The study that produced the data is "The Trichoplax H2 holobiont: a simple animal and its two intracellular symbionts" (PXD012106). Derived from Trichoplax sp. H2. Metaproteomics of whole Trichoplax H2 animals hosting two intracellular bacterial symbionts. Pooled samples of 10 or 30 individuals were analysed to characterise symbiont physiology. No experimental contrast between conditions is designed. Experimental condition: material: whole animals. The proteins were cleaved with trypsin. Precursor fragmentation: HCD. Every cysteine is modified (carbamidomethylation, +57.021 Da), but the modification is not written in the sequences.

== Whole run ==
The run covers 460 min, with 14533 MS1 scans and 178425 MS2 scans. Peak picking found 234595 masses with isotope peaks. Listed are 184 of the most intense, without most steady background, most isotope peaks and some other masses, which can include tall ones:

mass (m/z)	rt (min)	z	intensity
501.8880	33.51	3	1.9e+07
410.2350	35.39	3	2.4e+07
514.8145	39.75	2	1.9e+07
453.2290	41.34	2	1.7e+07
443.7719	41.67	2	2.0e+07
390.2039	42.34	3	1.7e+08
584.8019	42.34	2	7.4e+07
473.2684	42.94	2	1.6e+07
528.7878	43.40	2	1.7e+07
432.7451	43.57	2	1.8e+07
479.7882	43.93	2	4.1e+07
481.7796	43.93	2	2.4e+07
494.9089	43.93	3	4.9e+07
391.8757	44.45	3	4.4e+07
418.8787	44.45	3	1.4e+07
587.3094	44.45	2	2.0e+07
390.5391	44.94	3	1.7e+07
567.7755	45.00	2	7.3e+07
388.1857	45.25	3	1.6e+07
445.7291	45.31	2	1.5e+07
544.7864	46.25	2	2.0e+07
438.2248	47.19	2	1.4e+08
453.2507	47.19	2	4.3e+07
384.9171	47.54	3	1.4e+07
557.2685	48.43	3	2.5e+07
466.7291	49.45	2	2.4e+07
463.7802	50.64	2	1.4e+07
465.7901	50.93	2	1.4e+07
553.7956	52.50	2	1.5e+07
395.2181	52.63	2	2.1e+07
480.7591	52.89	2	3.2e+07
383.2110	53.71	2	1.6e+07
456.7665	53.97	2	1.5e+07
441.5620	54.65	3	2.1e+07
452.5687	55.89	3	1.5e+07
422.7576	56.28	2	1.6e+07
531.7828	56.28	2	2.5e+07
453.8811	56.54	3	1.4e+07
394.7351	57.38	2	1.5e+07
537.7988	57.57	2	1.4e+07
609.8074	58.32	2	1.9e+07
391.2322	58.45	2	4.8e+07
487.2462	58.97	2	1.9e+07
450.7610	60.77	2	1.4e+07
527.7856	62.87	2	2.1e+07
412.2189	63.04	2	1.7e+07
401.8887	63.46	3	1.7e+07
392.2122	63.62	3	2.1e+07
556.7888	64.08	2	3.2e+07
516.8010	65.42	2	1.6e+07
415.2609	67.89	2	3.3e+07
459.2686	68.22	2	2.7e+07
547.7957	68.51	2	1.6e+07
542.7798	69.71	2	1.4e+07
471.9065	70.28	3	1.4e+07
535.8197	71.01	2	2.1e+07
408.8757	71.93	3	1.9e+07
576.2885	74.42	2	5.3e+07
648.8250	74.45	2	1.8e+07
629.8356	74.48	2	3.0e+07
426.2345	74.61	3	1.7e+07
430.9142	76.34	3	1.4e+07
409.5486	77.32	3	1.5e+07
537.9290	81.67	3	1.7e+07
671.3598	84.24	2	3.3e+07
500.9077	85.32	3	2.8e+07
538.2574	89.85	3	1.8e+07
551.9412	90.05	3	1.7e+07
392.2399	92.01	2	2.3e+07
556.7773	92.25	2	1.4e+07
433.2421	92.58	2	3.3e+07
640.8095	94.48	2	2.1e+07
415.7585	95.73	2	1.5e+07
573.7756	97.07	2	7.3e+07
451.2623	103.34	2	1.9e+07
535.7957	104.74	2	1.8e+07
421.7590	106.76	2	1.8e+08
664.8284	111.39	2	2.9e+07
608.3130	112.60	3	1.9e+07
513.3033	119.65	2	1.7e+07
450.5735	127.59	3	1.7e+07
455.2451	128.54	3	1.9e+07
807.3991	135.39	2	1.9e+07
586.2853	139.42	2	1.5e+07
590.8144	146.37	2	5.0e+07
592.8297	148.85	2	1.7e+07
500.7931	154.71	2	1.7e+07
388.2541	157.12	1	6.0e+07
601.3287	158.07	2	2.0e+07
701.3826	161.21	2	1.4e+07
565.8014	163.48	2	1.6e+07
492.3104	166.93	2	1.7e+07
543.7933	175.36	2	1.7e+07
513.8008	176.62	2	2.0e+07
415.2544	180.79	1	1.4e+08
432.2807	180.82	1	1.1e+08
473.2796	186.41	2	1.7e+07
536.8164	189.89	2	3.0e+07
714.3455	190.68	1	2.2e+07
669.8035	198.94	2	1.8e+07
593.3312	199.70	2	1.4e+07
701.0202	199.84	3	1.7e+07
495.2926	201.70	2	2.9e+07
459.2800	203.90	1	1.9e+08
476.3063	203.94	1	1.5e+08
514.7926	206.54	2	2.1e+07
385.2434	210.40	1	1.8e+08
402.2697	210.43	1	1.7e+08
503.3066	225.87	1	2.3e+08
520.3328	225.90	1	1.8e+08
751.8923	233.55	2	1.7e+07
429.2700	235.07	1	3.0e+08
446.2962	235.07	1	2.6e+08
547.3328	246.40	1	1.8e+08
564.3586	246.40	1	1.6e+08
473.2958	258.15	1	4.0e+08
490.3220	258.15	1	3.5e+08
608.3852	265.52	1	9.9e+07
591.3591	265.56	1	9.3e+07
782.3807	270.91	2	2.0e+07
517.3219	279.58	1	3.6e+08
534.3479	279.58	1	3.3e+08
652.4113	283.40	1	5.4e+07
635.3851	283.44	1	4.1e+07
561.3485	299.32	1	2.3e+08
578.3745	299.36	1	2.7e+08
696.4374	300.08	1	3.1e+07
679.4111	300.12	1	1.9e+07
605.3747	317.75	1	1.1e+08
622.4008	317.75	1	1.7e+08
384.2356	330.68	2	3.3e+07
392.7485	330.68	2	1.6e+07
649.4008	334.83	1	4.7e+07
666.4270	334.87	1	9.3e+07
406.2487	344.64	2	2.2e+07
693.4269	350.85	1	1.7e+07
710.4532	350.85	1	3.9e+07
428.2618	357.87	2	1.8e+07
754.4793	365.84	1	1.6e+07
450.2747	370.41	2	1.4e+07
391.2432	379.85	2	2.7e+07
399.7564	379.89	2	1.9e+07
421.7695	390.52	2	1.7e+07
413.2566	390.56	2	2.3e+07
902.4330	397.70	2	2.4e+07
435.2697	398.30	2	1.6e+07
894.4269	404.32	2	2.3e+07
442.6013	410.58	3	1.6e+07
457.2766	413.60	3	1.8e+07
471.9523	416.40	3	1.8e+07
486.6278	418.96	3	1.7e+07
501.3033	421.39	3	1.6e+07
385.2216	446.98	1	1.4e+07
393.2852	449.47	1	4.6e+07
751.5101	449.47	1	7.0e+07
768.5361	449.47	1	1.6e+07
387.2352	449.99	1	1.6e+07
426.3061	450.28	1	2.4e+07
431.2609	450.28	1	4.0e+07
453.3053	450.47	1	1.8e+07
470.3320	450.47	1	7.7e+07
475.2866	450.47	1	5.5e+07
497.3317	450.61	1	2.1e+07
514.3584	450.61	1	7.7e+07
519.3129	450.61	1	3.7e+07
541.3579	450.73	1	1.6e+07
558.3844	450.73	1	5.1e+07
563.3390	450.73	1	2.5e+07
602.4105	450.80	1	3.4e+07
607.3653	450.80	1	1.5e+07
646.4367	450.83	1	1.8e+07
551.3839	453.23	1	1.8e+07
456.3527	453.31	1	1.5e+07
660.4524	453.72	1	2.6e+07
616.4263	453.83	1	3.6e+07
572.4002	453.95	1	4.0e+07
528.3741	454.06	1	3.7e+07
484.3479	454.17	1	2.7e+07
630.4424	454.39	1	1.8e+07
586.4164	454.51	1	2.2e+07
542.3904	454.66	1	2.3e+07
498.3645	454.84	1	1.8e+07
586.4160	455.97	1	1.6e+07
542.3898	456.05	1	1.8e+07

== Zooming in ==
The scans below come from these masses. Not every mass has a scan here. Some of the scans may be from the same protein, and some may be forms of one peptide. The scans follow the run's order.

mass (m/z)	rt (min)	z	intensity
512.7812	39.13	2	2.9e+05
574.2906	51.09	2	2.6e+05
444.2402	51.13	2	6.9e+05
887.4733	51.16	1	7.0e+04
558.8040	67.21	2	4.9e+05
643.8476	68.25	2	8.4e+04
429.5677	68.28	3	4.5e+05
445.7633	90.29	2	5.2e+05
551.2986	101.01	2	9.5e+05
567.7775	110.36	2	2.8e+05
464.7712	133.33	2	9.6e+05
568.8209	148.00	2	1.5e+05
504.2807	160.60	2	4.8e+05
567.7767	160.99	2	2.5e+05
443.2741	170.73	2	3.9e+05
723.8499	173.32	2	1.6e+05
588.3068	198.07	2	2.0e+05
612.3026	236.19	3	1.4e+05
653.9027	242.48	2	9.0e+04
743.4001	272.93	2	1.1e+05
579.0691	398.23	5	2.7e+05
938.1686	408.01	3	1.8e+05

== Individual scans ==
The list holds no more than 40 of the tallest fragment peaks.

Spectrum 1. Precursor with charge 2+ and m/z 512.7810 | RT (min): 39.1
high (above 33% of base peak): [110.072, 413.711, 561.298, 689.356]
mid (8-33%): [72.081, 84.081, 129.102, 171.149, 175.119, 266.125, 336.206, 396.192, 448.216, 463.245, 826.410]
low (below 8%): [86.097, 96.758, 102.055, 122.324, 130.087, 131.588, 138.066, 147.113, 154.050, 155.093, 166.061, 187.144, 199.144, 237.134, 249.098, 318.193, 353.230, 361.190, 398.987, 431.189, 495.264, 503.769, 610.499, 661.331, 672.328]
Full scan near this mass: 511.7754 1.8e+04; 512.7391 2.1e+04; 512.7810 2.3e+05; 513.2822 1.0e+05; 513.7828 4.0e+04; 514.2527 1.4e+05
First choice: VVHQLSGER, probability 99%
Fragment matches: [(72.081, "V immonium"), (86.097, "L/I immonium"), (102.055, "E immonium"), (110.072, "H immonium"), (171.149, "a2"), (175.119, "y1"), (199.144, "b2"), (237.134, "internal VH"), (266.125, "internal HQ"), (318.193, "b3-H2O"), (336.206, "b3"), (413.711, "y7++"), (431.189, "y4-NH3"), (448.216, "y4"), (463.245, "y8++"), (503.769, "parent-H2O++"), (561.298, "y5"), (672.328, "y6-NH3"), (689.356, "y6"), (826.410, "y7")]

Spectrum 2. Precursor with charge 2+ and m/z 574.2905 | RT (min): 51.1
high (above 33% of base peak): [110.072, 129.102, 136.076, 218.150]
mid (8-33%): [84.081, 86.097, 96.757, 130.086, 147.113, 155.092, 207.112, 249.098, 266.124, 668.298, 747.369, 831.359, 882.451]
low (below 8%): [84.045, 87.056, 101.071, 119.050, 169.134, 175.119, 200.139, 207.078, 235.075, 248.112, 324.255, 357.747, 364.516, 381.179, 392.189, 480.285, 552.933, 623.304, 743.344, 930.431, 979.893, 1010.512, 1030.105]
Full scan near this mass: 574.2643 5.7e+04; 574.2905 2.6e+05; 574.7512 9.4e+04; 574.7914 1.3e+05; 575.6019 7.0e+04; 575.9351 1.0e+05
First choice: HQSSIDYVAK, probability 99%
Fragment matches: [(84.045, "Q-NH3 immonium"), (84.081, "K-NH3 immonium"), (86.097, "L/I immonium"), (101.071, "Q immonium"), (110.072, "H immonium"), (129.102, "y1-H2O"), (130.086, "y1-NH3"), (136.076, "Y immonium"), (147.113, "y1"), (200.139, "y2-H2O"), (218.150, "y2"), (248.112, "b2-H2O"), (249.098, "b2-NH3"), (266.124, "b2"), (480.285, "y4"), (668.298, "b6"), (831.359, "b7"), (882.451, "y8"), (930.431, "b8"), (1010.512, "y9")]

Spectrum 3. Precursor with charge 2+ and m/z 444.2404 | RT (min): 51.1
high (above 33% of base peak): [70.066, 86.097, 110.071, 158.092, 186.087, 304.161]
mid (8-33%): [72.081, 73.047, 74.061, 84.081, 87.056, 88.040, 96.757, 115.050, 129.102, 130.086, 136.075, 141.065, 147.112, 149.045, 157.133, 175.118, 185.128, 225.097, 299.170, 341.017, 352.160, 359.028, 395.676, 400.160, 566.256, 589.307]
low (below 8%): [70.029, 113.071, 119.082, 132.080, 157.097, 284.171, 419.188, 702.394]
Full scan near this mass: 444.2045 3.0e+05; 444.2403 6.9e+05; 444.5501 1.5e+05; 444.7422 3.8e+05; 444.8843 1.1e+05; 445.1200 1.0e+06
First choice: NAIASFHK, probability 98%
Fragment matches: [(84.081, "K-NH3 immonium"), (86.097, "L/I immonium"), (87.056, "a1"), (110.071, "H immonium"), (129.102, "y1-H2O"), (130.086, "y1-NH3"), (147.112, "y1"), (157.133, "internal AI-CO"), (158.092, "a2"), (185.128, "internal AI"), (186.087, "b2"), (284.171, "y2"), (299.170, "b3"), (589.307, "y5"), (702.394, "y6")]

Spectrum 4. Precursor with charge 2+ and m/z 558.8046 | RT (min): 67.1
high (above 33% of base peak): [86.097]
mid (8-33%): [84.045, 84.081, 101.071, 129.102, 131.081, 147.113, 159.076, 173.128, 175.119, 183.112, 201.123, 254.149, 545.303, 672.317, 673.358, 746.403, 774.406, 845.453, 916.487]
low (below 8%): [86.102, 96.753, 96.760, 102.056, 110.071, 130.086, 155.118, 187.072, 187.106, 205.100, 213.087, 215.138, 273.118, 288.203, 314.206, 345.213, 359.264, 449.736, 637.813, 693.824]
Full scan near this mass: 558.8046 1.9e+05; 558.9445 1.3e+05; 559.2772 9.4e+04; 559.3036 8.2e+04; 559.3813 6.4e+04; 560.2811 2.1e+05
First choice: LSAATQQELR, probability 99%
Fragment matches: [(84.045, "E-H2O immonium"), (86.097, "L/I immonium"), (101.071, "Q immonium"), (102.056, "E immonium"), (131.081, "internal SA-CO"), (159.076, "internal SA"), (173.128, "a2"), (175.119, "y1"), (183.112, "b2-H2O"), (201.123, "b2"), (254.149, "b3-H2O"), (288.203, "y2"), (449.736, "y8-H2O++"), (545.303, "y4"), (673.358, "y5"), (774.406, "y6"), (845.453, "y7"), (916.487, "y8")]

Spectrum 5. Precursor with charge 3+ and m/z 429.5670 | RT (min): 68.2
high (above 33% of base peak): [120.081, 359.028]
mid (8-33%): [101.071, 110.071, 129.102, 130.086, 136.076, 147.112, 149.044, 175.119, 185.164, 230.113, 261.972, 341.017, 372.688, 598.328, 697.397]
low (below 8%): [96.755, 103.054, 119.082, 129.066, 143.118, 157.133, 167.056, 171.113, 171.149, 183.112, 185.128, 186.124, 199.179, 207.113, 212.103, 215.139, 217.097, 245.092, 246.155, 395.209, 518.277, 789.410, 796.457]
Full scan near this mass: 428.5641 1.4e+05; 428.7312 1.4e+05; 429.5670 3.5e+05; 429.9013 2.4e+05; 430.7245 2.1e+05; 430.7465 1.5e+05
First choice: FNTQVVSHQVK, probability 90%
Fragment matches: [(101.071, "Q immonium"), (110.071, "H immonium"), (120.081, "F immonium"), (129.102, "y1-H2O"), (130.086, "y1-NH3"), (147.112, "y1"), (245.092, "b2-NH3"), (598.328, "y5"), (697.397, "y6"), (796.457, "y7")]

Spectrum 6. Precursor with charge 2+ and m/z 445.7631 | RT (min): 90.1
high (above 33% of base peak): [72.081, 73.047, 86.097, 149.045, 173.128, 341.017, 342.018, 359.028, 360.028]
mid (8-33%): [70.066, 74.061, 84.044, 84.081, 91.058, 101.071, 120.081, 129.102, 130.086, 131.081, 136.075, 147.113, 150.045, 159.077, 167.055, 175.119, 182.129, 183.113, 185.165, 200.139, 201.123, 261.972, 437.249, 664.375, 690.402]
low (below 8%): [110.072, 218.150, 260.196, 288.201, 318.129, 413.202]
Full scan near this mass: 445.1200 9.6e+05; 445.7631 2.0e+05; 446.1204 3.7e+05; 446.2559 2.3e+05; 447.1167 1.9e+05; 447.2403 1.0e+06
First choice: TVSETLIK, probability 40%
Fragment matches: [(72.081, "V immonium"), (74.061, "a1"), (84.044, "E-H2O immonium"), (84.081, "K-NH3 immonium"), (86.097, "L/I immonium"), (129.102, "y1-H2O"), (130.086, "y1-NH3"), (147.113, "y1"), (173.128, "a2"), (183.113, "b2-H2O"), (201.123, "b2"), (260.196, "y2"), (318.129, "internal SET"), (437.249, "parent-NH3++"), (690.402, "y6")]

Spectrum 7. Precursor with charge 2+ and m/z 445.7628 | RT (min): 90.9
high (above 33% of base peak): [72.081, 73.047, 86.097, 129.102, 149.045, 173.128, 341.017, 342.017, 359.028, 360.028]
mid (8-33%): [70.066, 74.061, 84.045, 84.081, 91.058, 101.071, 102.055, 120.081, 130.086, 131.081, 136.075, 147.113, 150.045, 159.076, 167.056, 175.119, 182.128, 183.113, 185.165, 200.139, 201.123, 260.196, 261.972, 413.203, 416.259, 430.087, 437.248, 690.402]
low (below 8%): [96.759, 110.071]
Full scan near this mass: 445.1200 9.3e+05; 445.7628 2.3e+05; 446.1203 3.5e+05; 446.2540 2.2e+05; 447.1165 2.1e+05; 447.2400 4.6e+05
First choice: TVSETLIK, probability 50%
Fragment matches: [(72.081, "V immonium"), (74.061, "a1"), (84.045, "E-H2O immonium"), (84.081, "K-NH3 immonium"), (86.097, "L/I immonium"), (102.055, "E immonium"), (129.102, "y1-H2O"), (130.086, "y1-NH3"), (147.113, "y1"), (173.128, "a2"), (183.113, "b2-H2O"), (201.123, "b2"), (260.196, "y2"), (437.248, "parent-NH3++"), (690.402, "y6")]

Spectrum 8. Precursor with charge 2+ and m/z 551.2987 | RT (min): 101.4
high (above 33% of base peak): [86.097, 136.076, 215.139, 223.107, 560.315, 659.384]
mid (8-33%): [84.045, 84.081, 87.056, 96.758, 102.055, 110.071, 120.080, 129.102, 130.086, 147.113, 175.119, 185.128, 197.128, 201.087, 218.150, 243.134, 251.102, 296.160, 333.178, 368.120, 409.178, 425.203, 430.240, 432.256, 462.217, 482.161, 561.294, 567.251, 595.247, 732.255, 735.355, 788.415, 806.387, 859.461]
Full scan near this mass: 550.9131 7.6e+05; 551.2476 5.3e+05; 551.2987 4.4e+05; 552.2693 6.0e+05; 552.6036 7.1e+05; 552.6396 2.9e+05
First choice: ELAEVQSAVR, probability 99%
Fragment matches: [(84.045, "E-H2O immonium"), (86.097, "L/I immonium"), (102.055, "a1"), (175.119, "y1"), (215.139, "a2"), (243.134, "b2"), (296.160, "b3-H2O"), (425.203, "b4-H2O"), (432.256, "y4"), (560.315, "y5"), (659.384, "y6"), (859.461, "y8")]
Another precursor seems to contribute: SYDDHNIASSVEDAK/3 at m/z 550.91, with y1 147.113, y2 218.150, b2 251.102, y3 333.178, y4 462.217, b6 732.255, y7 735.355, y8 806.387

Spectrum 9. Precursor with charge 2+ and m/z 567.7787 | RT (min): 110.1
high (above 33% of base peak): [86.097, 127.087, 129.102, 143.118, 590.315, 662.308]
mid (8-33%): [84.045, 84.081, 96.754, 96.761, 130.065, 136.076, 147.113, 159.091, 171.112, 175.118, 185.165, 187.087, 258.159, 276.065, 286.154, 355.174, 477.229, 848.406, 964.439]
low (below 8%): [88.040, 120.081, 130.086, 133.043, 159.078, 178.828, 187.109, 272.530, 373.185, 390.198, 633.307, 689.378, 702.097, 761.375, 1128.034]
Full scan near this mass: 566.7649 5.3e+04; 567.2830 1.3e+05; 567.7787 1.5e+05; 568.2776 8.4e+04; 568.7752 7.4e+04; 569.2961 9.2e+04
First choice: GIDCVISGGEK, probability 99%
Fragment matches: [(84.045, "E-H2O immonium"), (84.081, "K-NH3 immonium"), (86.097, "L/I immonium"), (88.040, "D immonium"), (129.102, "y1-H2O"), (130.086, "y1-NH3"), (133.043, "C(cam) immonium"), (143.118, "a2"), (147.113, "y1"), (171.112, "b2"), (276.065, "internal DC"), (390.198, "y4"), (477.229, "y5"), (590.315, "y6"), (689.378, "y7"), (964.439, "y9")]

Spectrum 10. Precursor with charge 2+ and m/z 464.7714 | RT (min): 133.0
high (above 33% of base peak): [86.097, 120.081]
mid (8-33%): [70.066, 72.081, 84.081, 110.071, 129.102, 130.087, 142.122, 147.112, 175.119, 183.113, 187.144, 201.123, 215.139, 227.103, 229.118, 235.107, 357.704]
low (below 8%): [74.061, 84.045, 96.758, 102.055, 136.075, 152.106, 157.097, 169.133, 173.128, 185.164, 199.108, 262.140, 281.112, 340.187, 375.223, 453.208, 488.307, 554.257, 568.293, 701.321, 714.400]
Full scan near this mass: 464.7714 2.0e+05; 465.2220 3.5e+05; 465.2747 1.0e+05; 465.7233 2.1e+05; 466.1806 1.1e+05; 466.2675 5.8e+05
First choice: LTPEILDK, probability 99%
Fragment matches: [(70.066, "P immonium"), (74.061, "T immonium"), (84.045, "E-H2O immonium"), (84.081, "K-NH3 immonium"), (86.097, "L/I immonium"), (102.055, "E immonium"), (129.102, "y1-H2O"), (130.087, "y1-NH3"), (147.112, "y1"), (187.144, "a2"), (199.108, "internal TP"), (201.123, "internal LD-CO"), (215.139, "b2"), (227.103, "internal PE"), (229.118, "internal LD"), (262.140, "y2"), (340.187, "internal PEI"), (357.704, "y6++"), (375.223, "y3"), (488.307, "y4"), (568.293, "internal PEILD"), (714.400, "y6")]

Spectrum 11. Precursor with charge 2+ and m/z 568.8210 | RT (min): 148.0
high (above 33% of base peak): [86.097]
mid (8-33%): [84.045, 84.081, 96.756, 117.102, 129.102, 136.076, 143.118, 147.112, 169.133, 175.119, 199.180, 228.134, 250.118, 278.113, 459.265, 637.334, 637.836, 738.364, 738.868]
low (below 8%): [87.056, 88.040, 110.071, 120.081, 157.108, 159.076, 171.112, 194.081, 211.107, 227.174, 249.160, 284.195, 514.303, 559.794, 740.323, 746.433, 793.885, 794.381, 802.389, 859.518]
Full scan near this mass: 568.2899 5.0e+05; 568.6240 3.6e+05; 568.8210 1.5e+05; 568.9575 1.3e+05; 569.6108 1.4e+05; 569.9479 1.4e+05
First choice: NYIATVIQSK, probability 90%
Fragment matches: [(84.045, "Q-NH3 immonium"), (84.081, "K-NH3 immonium"), (86.097, "L/I immonium"), (87.056, "a1"), (129.102, "y1-H2O"), (136.076, "Y immonium"), (147.112, "y1"), (250.118, "a2"), (278.113, "b2"), (746.433, "y7"), (859.518, "y8")]

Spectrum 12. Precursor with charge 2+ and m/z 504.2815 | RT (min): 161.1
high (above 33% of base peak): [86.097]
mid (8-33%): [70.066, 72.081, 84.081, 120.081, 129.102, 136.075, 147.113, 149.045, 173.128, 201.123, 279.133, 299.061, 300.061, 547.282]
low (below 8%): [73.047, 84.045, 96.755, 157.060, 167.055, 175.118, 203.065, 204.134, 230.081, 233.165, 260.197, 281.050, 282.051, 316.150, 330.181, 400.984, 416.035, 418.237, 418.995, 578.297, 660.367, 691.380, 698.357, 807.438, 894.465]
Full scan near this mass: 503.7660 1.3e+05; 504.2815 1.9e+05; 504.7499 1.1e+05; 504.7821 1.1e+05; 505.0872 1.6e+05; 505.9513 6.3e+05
First choice: ISFLETAAR, probability 99%
Fragment matches: [(84.045, "E-H2O immonium"), (86.097, "L/I immonium"), (120.081, "F immonium"), (173.128, "a2"), (175.118, "y1"), (201.123, "b2"), (330.181, "b3-H2O"), (418.237, "y4"), (547.282, "y5"), (660.367, "y6"), (807.438, "y7"), (894.465, "y8")]

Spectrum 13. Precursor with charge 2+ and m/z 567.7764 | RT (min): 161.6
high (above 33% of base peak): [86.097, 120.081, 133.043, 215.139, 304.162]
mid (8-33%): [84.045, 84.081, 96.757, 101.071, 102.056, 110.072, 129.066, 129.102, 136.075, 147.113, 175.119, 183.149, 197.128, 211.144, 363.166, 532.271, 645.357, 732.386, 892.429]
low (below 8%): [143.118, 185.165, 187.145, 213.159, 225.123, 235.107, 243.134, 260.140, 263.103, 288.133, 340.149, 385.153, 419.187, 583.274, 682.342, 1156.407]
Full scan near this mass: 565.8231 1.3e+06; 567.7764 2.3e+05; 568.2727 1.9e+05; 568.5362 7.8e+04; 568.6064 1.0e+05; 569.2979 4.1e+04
First choice: EICSLLDER, probability 99%
Fragment matches: [(84.045, "E-H2O immonium"), (86.097, "L/I immonium"), (102.056, "a1"), (133.043, "C(cam) immonium"), (175.119, "y1"), (215.139, "a2"), (225.123, "b2-H2O"), (243.134, "b2"), (304.162, "y2"), (385.153, "b3-H2O"), (419.187, "y3"), (532.271, "y4"), (645.357, "y5"), (732.386, "y6"), (892.429, "y7")]

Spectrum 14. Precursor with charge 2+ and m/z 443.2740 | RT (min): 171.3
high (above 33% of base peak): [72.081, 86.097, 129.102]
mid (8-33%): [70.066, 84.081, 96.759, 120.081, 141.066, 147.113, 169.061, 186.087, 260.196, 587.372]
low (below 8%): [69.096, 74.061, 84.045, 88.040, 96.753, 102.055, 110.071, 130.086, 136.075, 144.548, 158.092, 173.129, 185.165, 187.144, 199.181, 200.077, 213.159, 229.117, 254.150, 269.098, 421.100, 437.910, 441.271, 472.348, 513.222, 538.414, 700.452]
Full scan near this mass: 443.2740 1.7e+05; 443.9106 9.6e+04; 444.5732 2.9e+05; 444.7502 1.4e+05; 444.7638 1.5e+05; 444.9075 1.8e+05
First choice: ANLDLVLK, probability 99%
Fragment matches: [(72.081, "V immonium"), (84.081, "K-NH3 immonium"), (86.097, "L/I immonium"), (88.040, "D immonium"), (129.102, "y1-H2O"), (130.086, "y1-NH3"), (147.113, "y1"), (158.092, "a2"), (169.061, "b2-NH3"), (185.165, "internal LV-CO"), (186.087, "b2"), (213.159, "internal LV"), (229.117, "internal LD"), (260.196, "y2"), (441.271, "internal LDLV"), (472.348, "y4"), (587.372, "y5"), (700.452, "y6")]

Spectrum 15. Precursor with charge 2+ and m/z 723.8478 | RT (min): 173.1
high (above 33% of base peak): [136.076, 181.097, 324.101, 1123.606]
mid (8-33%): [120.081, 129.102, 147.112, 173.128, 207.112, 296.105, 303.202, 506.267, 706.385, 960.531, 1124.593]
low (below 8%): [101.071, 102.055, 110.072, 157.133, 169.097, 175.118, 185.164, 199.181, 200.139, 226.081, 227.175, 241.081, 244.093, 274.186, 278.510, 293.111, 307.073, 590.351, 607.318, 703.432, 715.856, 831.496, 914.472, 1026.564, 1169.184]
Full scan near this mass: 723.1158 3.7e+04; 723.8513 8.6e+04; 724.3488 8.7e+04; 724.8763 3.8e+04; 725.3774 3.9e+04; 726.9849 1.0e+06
First choice: YCYEQLTSVGVK, probability 99%
Fragment matches: [(101.071, "Q immonium"), (102.055, "E immonium"), (129.102, "y1-H2O"), (136.076, "Y immonium"), (147.112, "y1"), (293.111, "internal YE"), (296.105, "a2"), (303.202, "y3"), (324.101, "b2"), (590.351, "y6"), (703.432, "y7"), (831.496, "y8"), (960.531, "y9"), (1123.606, "y10")]

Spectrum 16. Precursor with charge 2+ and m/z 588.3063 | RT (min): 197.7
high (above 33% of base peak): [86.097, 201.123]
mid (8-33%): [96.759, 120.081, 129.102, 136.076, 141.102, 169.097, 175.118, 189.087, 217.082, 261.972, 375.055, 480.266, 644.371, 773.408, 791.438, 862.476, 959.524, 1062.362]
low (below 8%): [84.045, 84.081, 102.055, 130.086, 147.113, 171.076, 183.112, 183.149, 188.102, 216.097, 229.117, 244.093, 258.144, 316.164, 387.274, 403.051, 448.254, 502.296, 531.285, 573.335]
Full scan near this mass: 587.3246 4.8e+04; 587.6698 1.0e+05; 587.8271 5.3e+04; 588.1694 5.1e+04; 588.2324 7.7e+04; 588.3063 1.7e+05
First choice: SEPAFLENLR, probability 99%
Fragment matches: [(84.045, "E-H2O immonium"), (86.097, "L/I immonium"), (102.055, "E immonium"), (120.081, "F immonium"), (141.102, "internal PA-CO"), (169.097, "internal PA"), (175.118, "y1"), (189.087, "a2"), (216.097, "internal EN-CO"), (217.082, "b2"), (244.093, "internal EN"), (316.164, "internal PAF"), (480.266, "y8++"), (531.285, "y4"), (644.371, "y5"), (791.438, "y6"), (862.476, "y7"), (959.524, "y8")]

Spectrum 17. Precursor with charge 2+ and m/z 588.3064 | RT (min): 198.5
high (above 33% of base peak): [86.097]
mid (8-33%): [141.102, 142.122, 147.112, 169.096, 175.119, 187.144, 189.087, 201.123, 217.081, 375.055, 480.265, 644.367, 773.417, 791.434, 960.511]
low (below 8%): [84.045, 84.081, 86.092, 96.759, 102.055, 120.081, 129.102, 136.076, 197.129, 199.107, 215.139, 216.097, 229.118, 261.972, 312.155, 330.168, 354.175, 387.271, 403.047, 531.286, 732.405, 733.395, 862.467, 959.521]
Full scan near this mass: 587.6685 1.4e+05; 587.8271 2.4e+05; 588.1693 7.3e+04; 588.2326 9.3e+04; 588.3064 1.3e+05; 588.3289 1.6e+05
The same precursor as scan 16. The peaks in common include that scan's b2, y1, y4, y5, y6, y7, y8 and y8++.
First choice: SEPAFLENLR, probability 99%
Fragment matches: [(84.045, "E-H2O immonium"), (86.097, "L/I immonium"), (102.055, "E immonium"), (120.081, "F immonium"), (141.102, "internal PA-CO"), (169.096, "internal PA"), (175.119, "y1"), (189.087, "a2"), (217.081, "b2"), (480.265, "y8++"), (531.286, "y4"), (644.367, "y5"), (773.417, "y6-H2O"), (791.434, "y6"), (862.467, "y7"), (959.521, "y8")]

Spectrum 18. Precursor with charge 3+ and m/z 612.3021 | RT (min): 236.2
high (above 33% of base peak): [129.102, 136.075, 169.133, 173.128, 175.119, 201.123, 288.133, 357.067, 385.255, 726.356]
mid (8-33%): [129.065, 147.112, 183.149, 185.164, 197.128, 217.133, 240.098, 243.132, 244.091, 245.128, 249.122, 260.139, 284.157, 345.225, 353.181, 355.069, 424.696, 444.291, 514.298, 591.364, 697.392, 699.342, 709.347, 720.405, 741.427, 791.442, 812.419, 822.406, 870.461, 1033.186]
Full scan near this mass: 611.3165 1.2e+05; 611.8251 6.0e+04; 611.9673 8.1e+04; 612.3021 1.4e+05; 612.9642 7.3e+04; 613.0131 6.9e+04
First choice: no reliable match

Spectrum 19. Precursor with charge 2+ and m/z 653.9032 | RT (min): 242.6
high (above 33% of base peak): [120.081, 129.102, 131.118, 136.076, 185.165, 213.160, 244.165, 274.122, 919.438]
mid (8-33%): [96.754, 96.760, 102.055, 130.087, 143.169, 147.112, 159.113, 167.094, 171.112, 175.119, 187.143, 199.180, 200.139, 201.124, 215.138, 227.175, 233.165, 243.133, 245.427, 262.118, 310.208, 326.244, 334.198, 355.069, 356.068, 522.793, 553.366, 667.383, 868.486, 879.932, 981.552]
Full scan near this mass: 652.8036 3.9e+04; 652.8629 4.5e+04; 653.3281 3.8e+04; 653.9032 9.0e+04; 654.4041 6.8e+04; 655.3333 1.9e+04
First choice: LVLIEGEPIVPK, probability 99%
Fragment matches: [(102.055, "E immonium"), (129.102, "y1-H2O"), (130.087, "y1-NH3"), (147.112, "y1"), (185.165, "a2"), (213.160, "b2"), (244.165, "y2"), (326.244, "b3"), (553.366, "y5"), (868.486, "y8"), (981.552, "y9")]

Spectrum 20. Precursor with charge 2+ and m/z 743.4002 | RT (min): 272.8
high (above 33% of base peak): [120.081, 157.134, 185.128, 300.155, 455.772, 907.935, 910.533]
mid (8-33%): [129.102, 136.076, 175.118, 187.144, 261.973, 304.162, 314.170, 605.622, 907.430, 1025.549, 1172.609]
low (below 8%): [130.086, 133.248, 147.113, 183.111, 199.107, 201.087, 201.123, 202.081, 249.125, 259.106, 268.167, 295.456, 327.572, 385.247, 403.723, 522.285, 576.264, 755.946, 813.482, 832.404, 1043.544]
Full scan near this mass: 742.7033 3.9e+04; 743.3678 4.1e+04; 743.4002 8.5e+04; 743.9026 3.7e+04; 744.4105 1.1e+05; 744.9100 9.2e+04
First choice: IAEFDPPSVLLER, probability 99%
Fragment matches: [(120.081, "F immonium"), (157.134, "a2"), (175.118, "y1"), (185.128, "b2"), (201.087, "internal AE"), (304.162, "y2"), (314.170, "b3"), (455.772, "y8++"), (576.264, "b5"), (813.482, "y7"), (910.533, "y8")]

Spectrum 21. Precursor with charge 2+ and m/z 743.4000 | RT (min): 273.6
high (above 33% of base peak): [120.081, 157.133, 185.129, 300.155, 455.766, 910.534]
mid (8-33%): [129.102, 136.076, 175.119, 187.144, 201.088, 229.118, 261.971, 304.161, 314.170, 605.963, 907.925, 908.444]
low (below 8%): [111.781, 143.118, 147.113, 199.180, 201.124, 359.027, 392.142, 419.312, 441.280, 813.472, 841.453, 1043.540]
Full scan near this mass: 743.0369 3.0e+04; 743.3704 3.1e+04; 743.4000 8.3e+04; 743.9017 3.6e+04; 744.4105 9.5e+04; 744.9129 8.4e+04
Same precursor as scan 20. Recurring here: scan 20's b2, b3, y1, y2, y7, y8 and y8++.
First choice: IAEFDPPSVLLER, probability 99%
Fragment matches: [(120.081, "F immonium"), (157.133, "a2"), (175.119, "y1"), (185.129, "b2"), (201.088, "internal AE"), (304.161, "y2"), (314.170, "b3"), (392.142, "internal EFD"), (455.766, "y8++"), (813.472, "y7"), (910.534, "y8")]

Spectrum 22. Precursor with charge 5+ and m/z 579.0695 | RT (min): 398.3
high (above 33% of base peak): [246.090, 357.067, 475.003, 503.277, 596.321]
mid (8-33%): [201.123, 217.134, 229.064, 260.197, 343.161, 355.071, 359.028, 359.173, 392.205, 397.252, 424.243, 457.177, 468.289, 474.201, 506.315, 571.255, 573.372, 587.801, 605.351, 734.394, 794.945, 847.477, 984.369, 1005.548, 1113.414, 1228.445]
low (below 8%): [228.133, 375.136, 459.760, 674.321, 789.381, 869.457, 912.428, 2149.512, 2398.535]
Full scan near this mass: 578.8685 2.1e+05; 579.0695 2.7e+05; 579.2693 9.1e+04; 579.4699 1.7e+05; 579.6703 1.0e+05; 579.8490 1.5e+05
First choice: MNLDPFEDHNDEEIWSALEHAHLK isolated at M+1, probability 98%
Fragment matches: [(228.133, "internal NL"), (229.064, "b2-NH3"), (246.090, "b2"), (260.197, "y2"), (343.161, "internal NLD"), (359.173, "b3"), (397.252, "y3"), (424.243, "y7++"), (457.177, "b4-NH3"), (459.760, "y8++"), (468.289, "y4"), (474.201, "b4"), (503.277, "y9++"), (571.255, "b5"), (587.801, "y10-NH3++"), (596.321, "y10++"), (605.351, "y5"), (734.394, "y6"), (847.477, "y7"), (1005.548, "y9")]

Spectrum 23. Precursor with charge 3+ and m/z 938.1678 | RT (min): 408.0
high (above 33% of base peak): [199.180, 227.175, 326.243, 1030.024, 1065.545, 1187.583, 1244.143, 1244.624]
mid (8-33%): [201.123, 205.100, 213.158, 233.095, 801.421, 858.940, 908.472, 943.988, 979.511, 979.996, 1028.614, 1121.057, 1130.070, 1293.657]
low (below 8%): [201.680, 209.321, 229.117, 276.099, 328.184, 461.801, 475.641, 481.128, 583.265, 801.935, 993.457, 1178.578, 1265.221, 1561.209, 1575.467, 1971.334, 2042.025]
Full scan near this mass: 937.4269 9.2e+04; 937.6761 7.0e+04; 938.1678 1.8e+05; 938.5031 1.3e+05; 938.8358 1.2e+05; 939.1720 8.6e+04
First choice: ILVLDEATAAVDLETDDLIQETIRR, probability 99%
Fragment matches: [(199.180, "a2"), (201.123, "internal LD-CO"), (213.158, "internal LV"), (227.175, "b2"), (229.117, "internal LD"), (326.243, "b3"), (328.184, "internal VLD"), (801.421, "y13++"), (858.940, "y14++"), (908.472, "y15++"), (943.988, "y16++"), (979.511, "y17++"), (1028.614, "y8"), (1030.024, "y18++"), (1065.545, "y19++"), (1121.057, "y20-H2O++"), (1130.070, "y20++"), (1178.578, "y21-H2O++"), (1187.583, "y21++"), (1244.143, "y22++"), (1293.657, "y23++"), (2042.025, "y18-NH3")]

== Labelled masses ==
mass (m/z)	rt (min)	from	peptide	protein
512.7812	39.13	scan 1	VVHQLSGER	Myosin motor domain-containing protein (B3RJX2)
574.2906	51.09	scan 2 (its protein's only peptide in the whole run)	HQSSIDYVAK	Ca3427-like PBP 2 domain-containing protein (B3SCK1) (rests on one peptide)
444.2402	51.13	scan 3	NAIASFHK	Aminotransferase class I/classII large domain-containing protein (B3S8N3)
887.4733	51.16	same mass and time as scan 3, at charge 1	NAIASFHK	Aminotransferase class I/classII large domain-containing protein (B3S8N3)
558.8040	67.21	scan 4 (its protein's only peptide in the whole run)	LSAATQQELR	Uncharacterized protein (B3S6Z5) (rests on one peptide)
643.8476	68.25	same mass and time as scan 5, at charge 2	FNTQVVSHQVK	Myosin motor domain-containing protein (B3RJX2)
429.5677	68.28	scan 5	FNTQVVSHQVK	Myosin motor domain-containing protein (B3RJX2)
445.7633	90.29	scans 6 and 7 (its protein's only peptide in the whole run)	TVSETLIK (uncertain)	UDP-glucuronosyltransferase (B3RST5), if the peptide is right (rests on one peptide)
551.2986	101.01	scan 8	ELAEVQSAVR	Aminotransferase class I/classII large domain-containing protein (B3S8N3)
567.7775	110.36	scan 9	GIDCVISGGEK	Uncharacterized protein (B3S9B5)
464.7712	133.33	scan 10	LTPEILDK	Aminotransferase class I/classII large domain-containing protein (B3S8N3)
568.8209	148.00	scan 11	NYIATVIQSK	Myosin motor domain-containing protein (B3RJX2)
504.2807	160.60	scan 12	ISFLETAAR	Myosin motor domain-containing protein (B3RJX2)
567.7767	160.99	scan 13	EICSLLDER	Myosin motor domain-containing protein (B3RJX2)
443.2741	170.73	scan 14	ANLDLVLK	Uncharacterized protein (B3S9B5)
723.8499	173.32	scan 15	YCYEQLTSVGVK	Aminotransferase class I/classII large domain-containing protein (B3S8N3)
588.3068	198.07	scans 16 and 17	SEPAFLENLR	Myosin motor domain-containing protein (B3RJX2)
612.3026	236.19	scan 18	unlabelled	-
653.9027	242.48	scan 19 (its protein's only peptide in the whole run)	LVLIEGEPIVPK	Anoctamin (B3RR64) (rests on one peptide)
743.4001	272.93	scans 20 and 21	IAEFDPPSVLLER	Uncharacterized protein (B3S9B5)
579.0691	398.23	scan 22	MNLDPFEDHNDEEIWSALEHAHLK isolated at M+1	Uncharacterized protein (B3S9B5)
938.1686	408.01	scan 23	ILVLDEATAAVDLETDDLIQETIRR	Uncharacterized protein (B3S9B5)

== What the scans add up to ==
- Scans 1, 5, 11, 12, 13, 16 and 17: 6 peptides of Myosin motor domain-containing protein (TRIADDRAFT_49825, B3RJX2, Trichoplax adhaerens). These scans cover residues 28-37, 195-203, 443-451, 604-614, 701-710 and 780-788 of its 950 residues.
- Scans 3, 8, 10 and 15: 4 peptides of Aminotransferase class I/classII large domain-containing protein (TRIADDRAFT_60600, B3S8N3, Trichoplax adhaerens). These scans cover residues 45-52, 119-126, 222-231 and 276-287 of its 391 residues.
- Scans 9, 14, 20, 21, 22 and 23: 5 peptides of Uncharacterized protein (TRIADDRAFT_60846, B3S9B5, Trichoplax adhaerens). These scans cover residues 1114-1132, 1196-1219, 1260-1284 and 1315-1327 of its 1342 residues.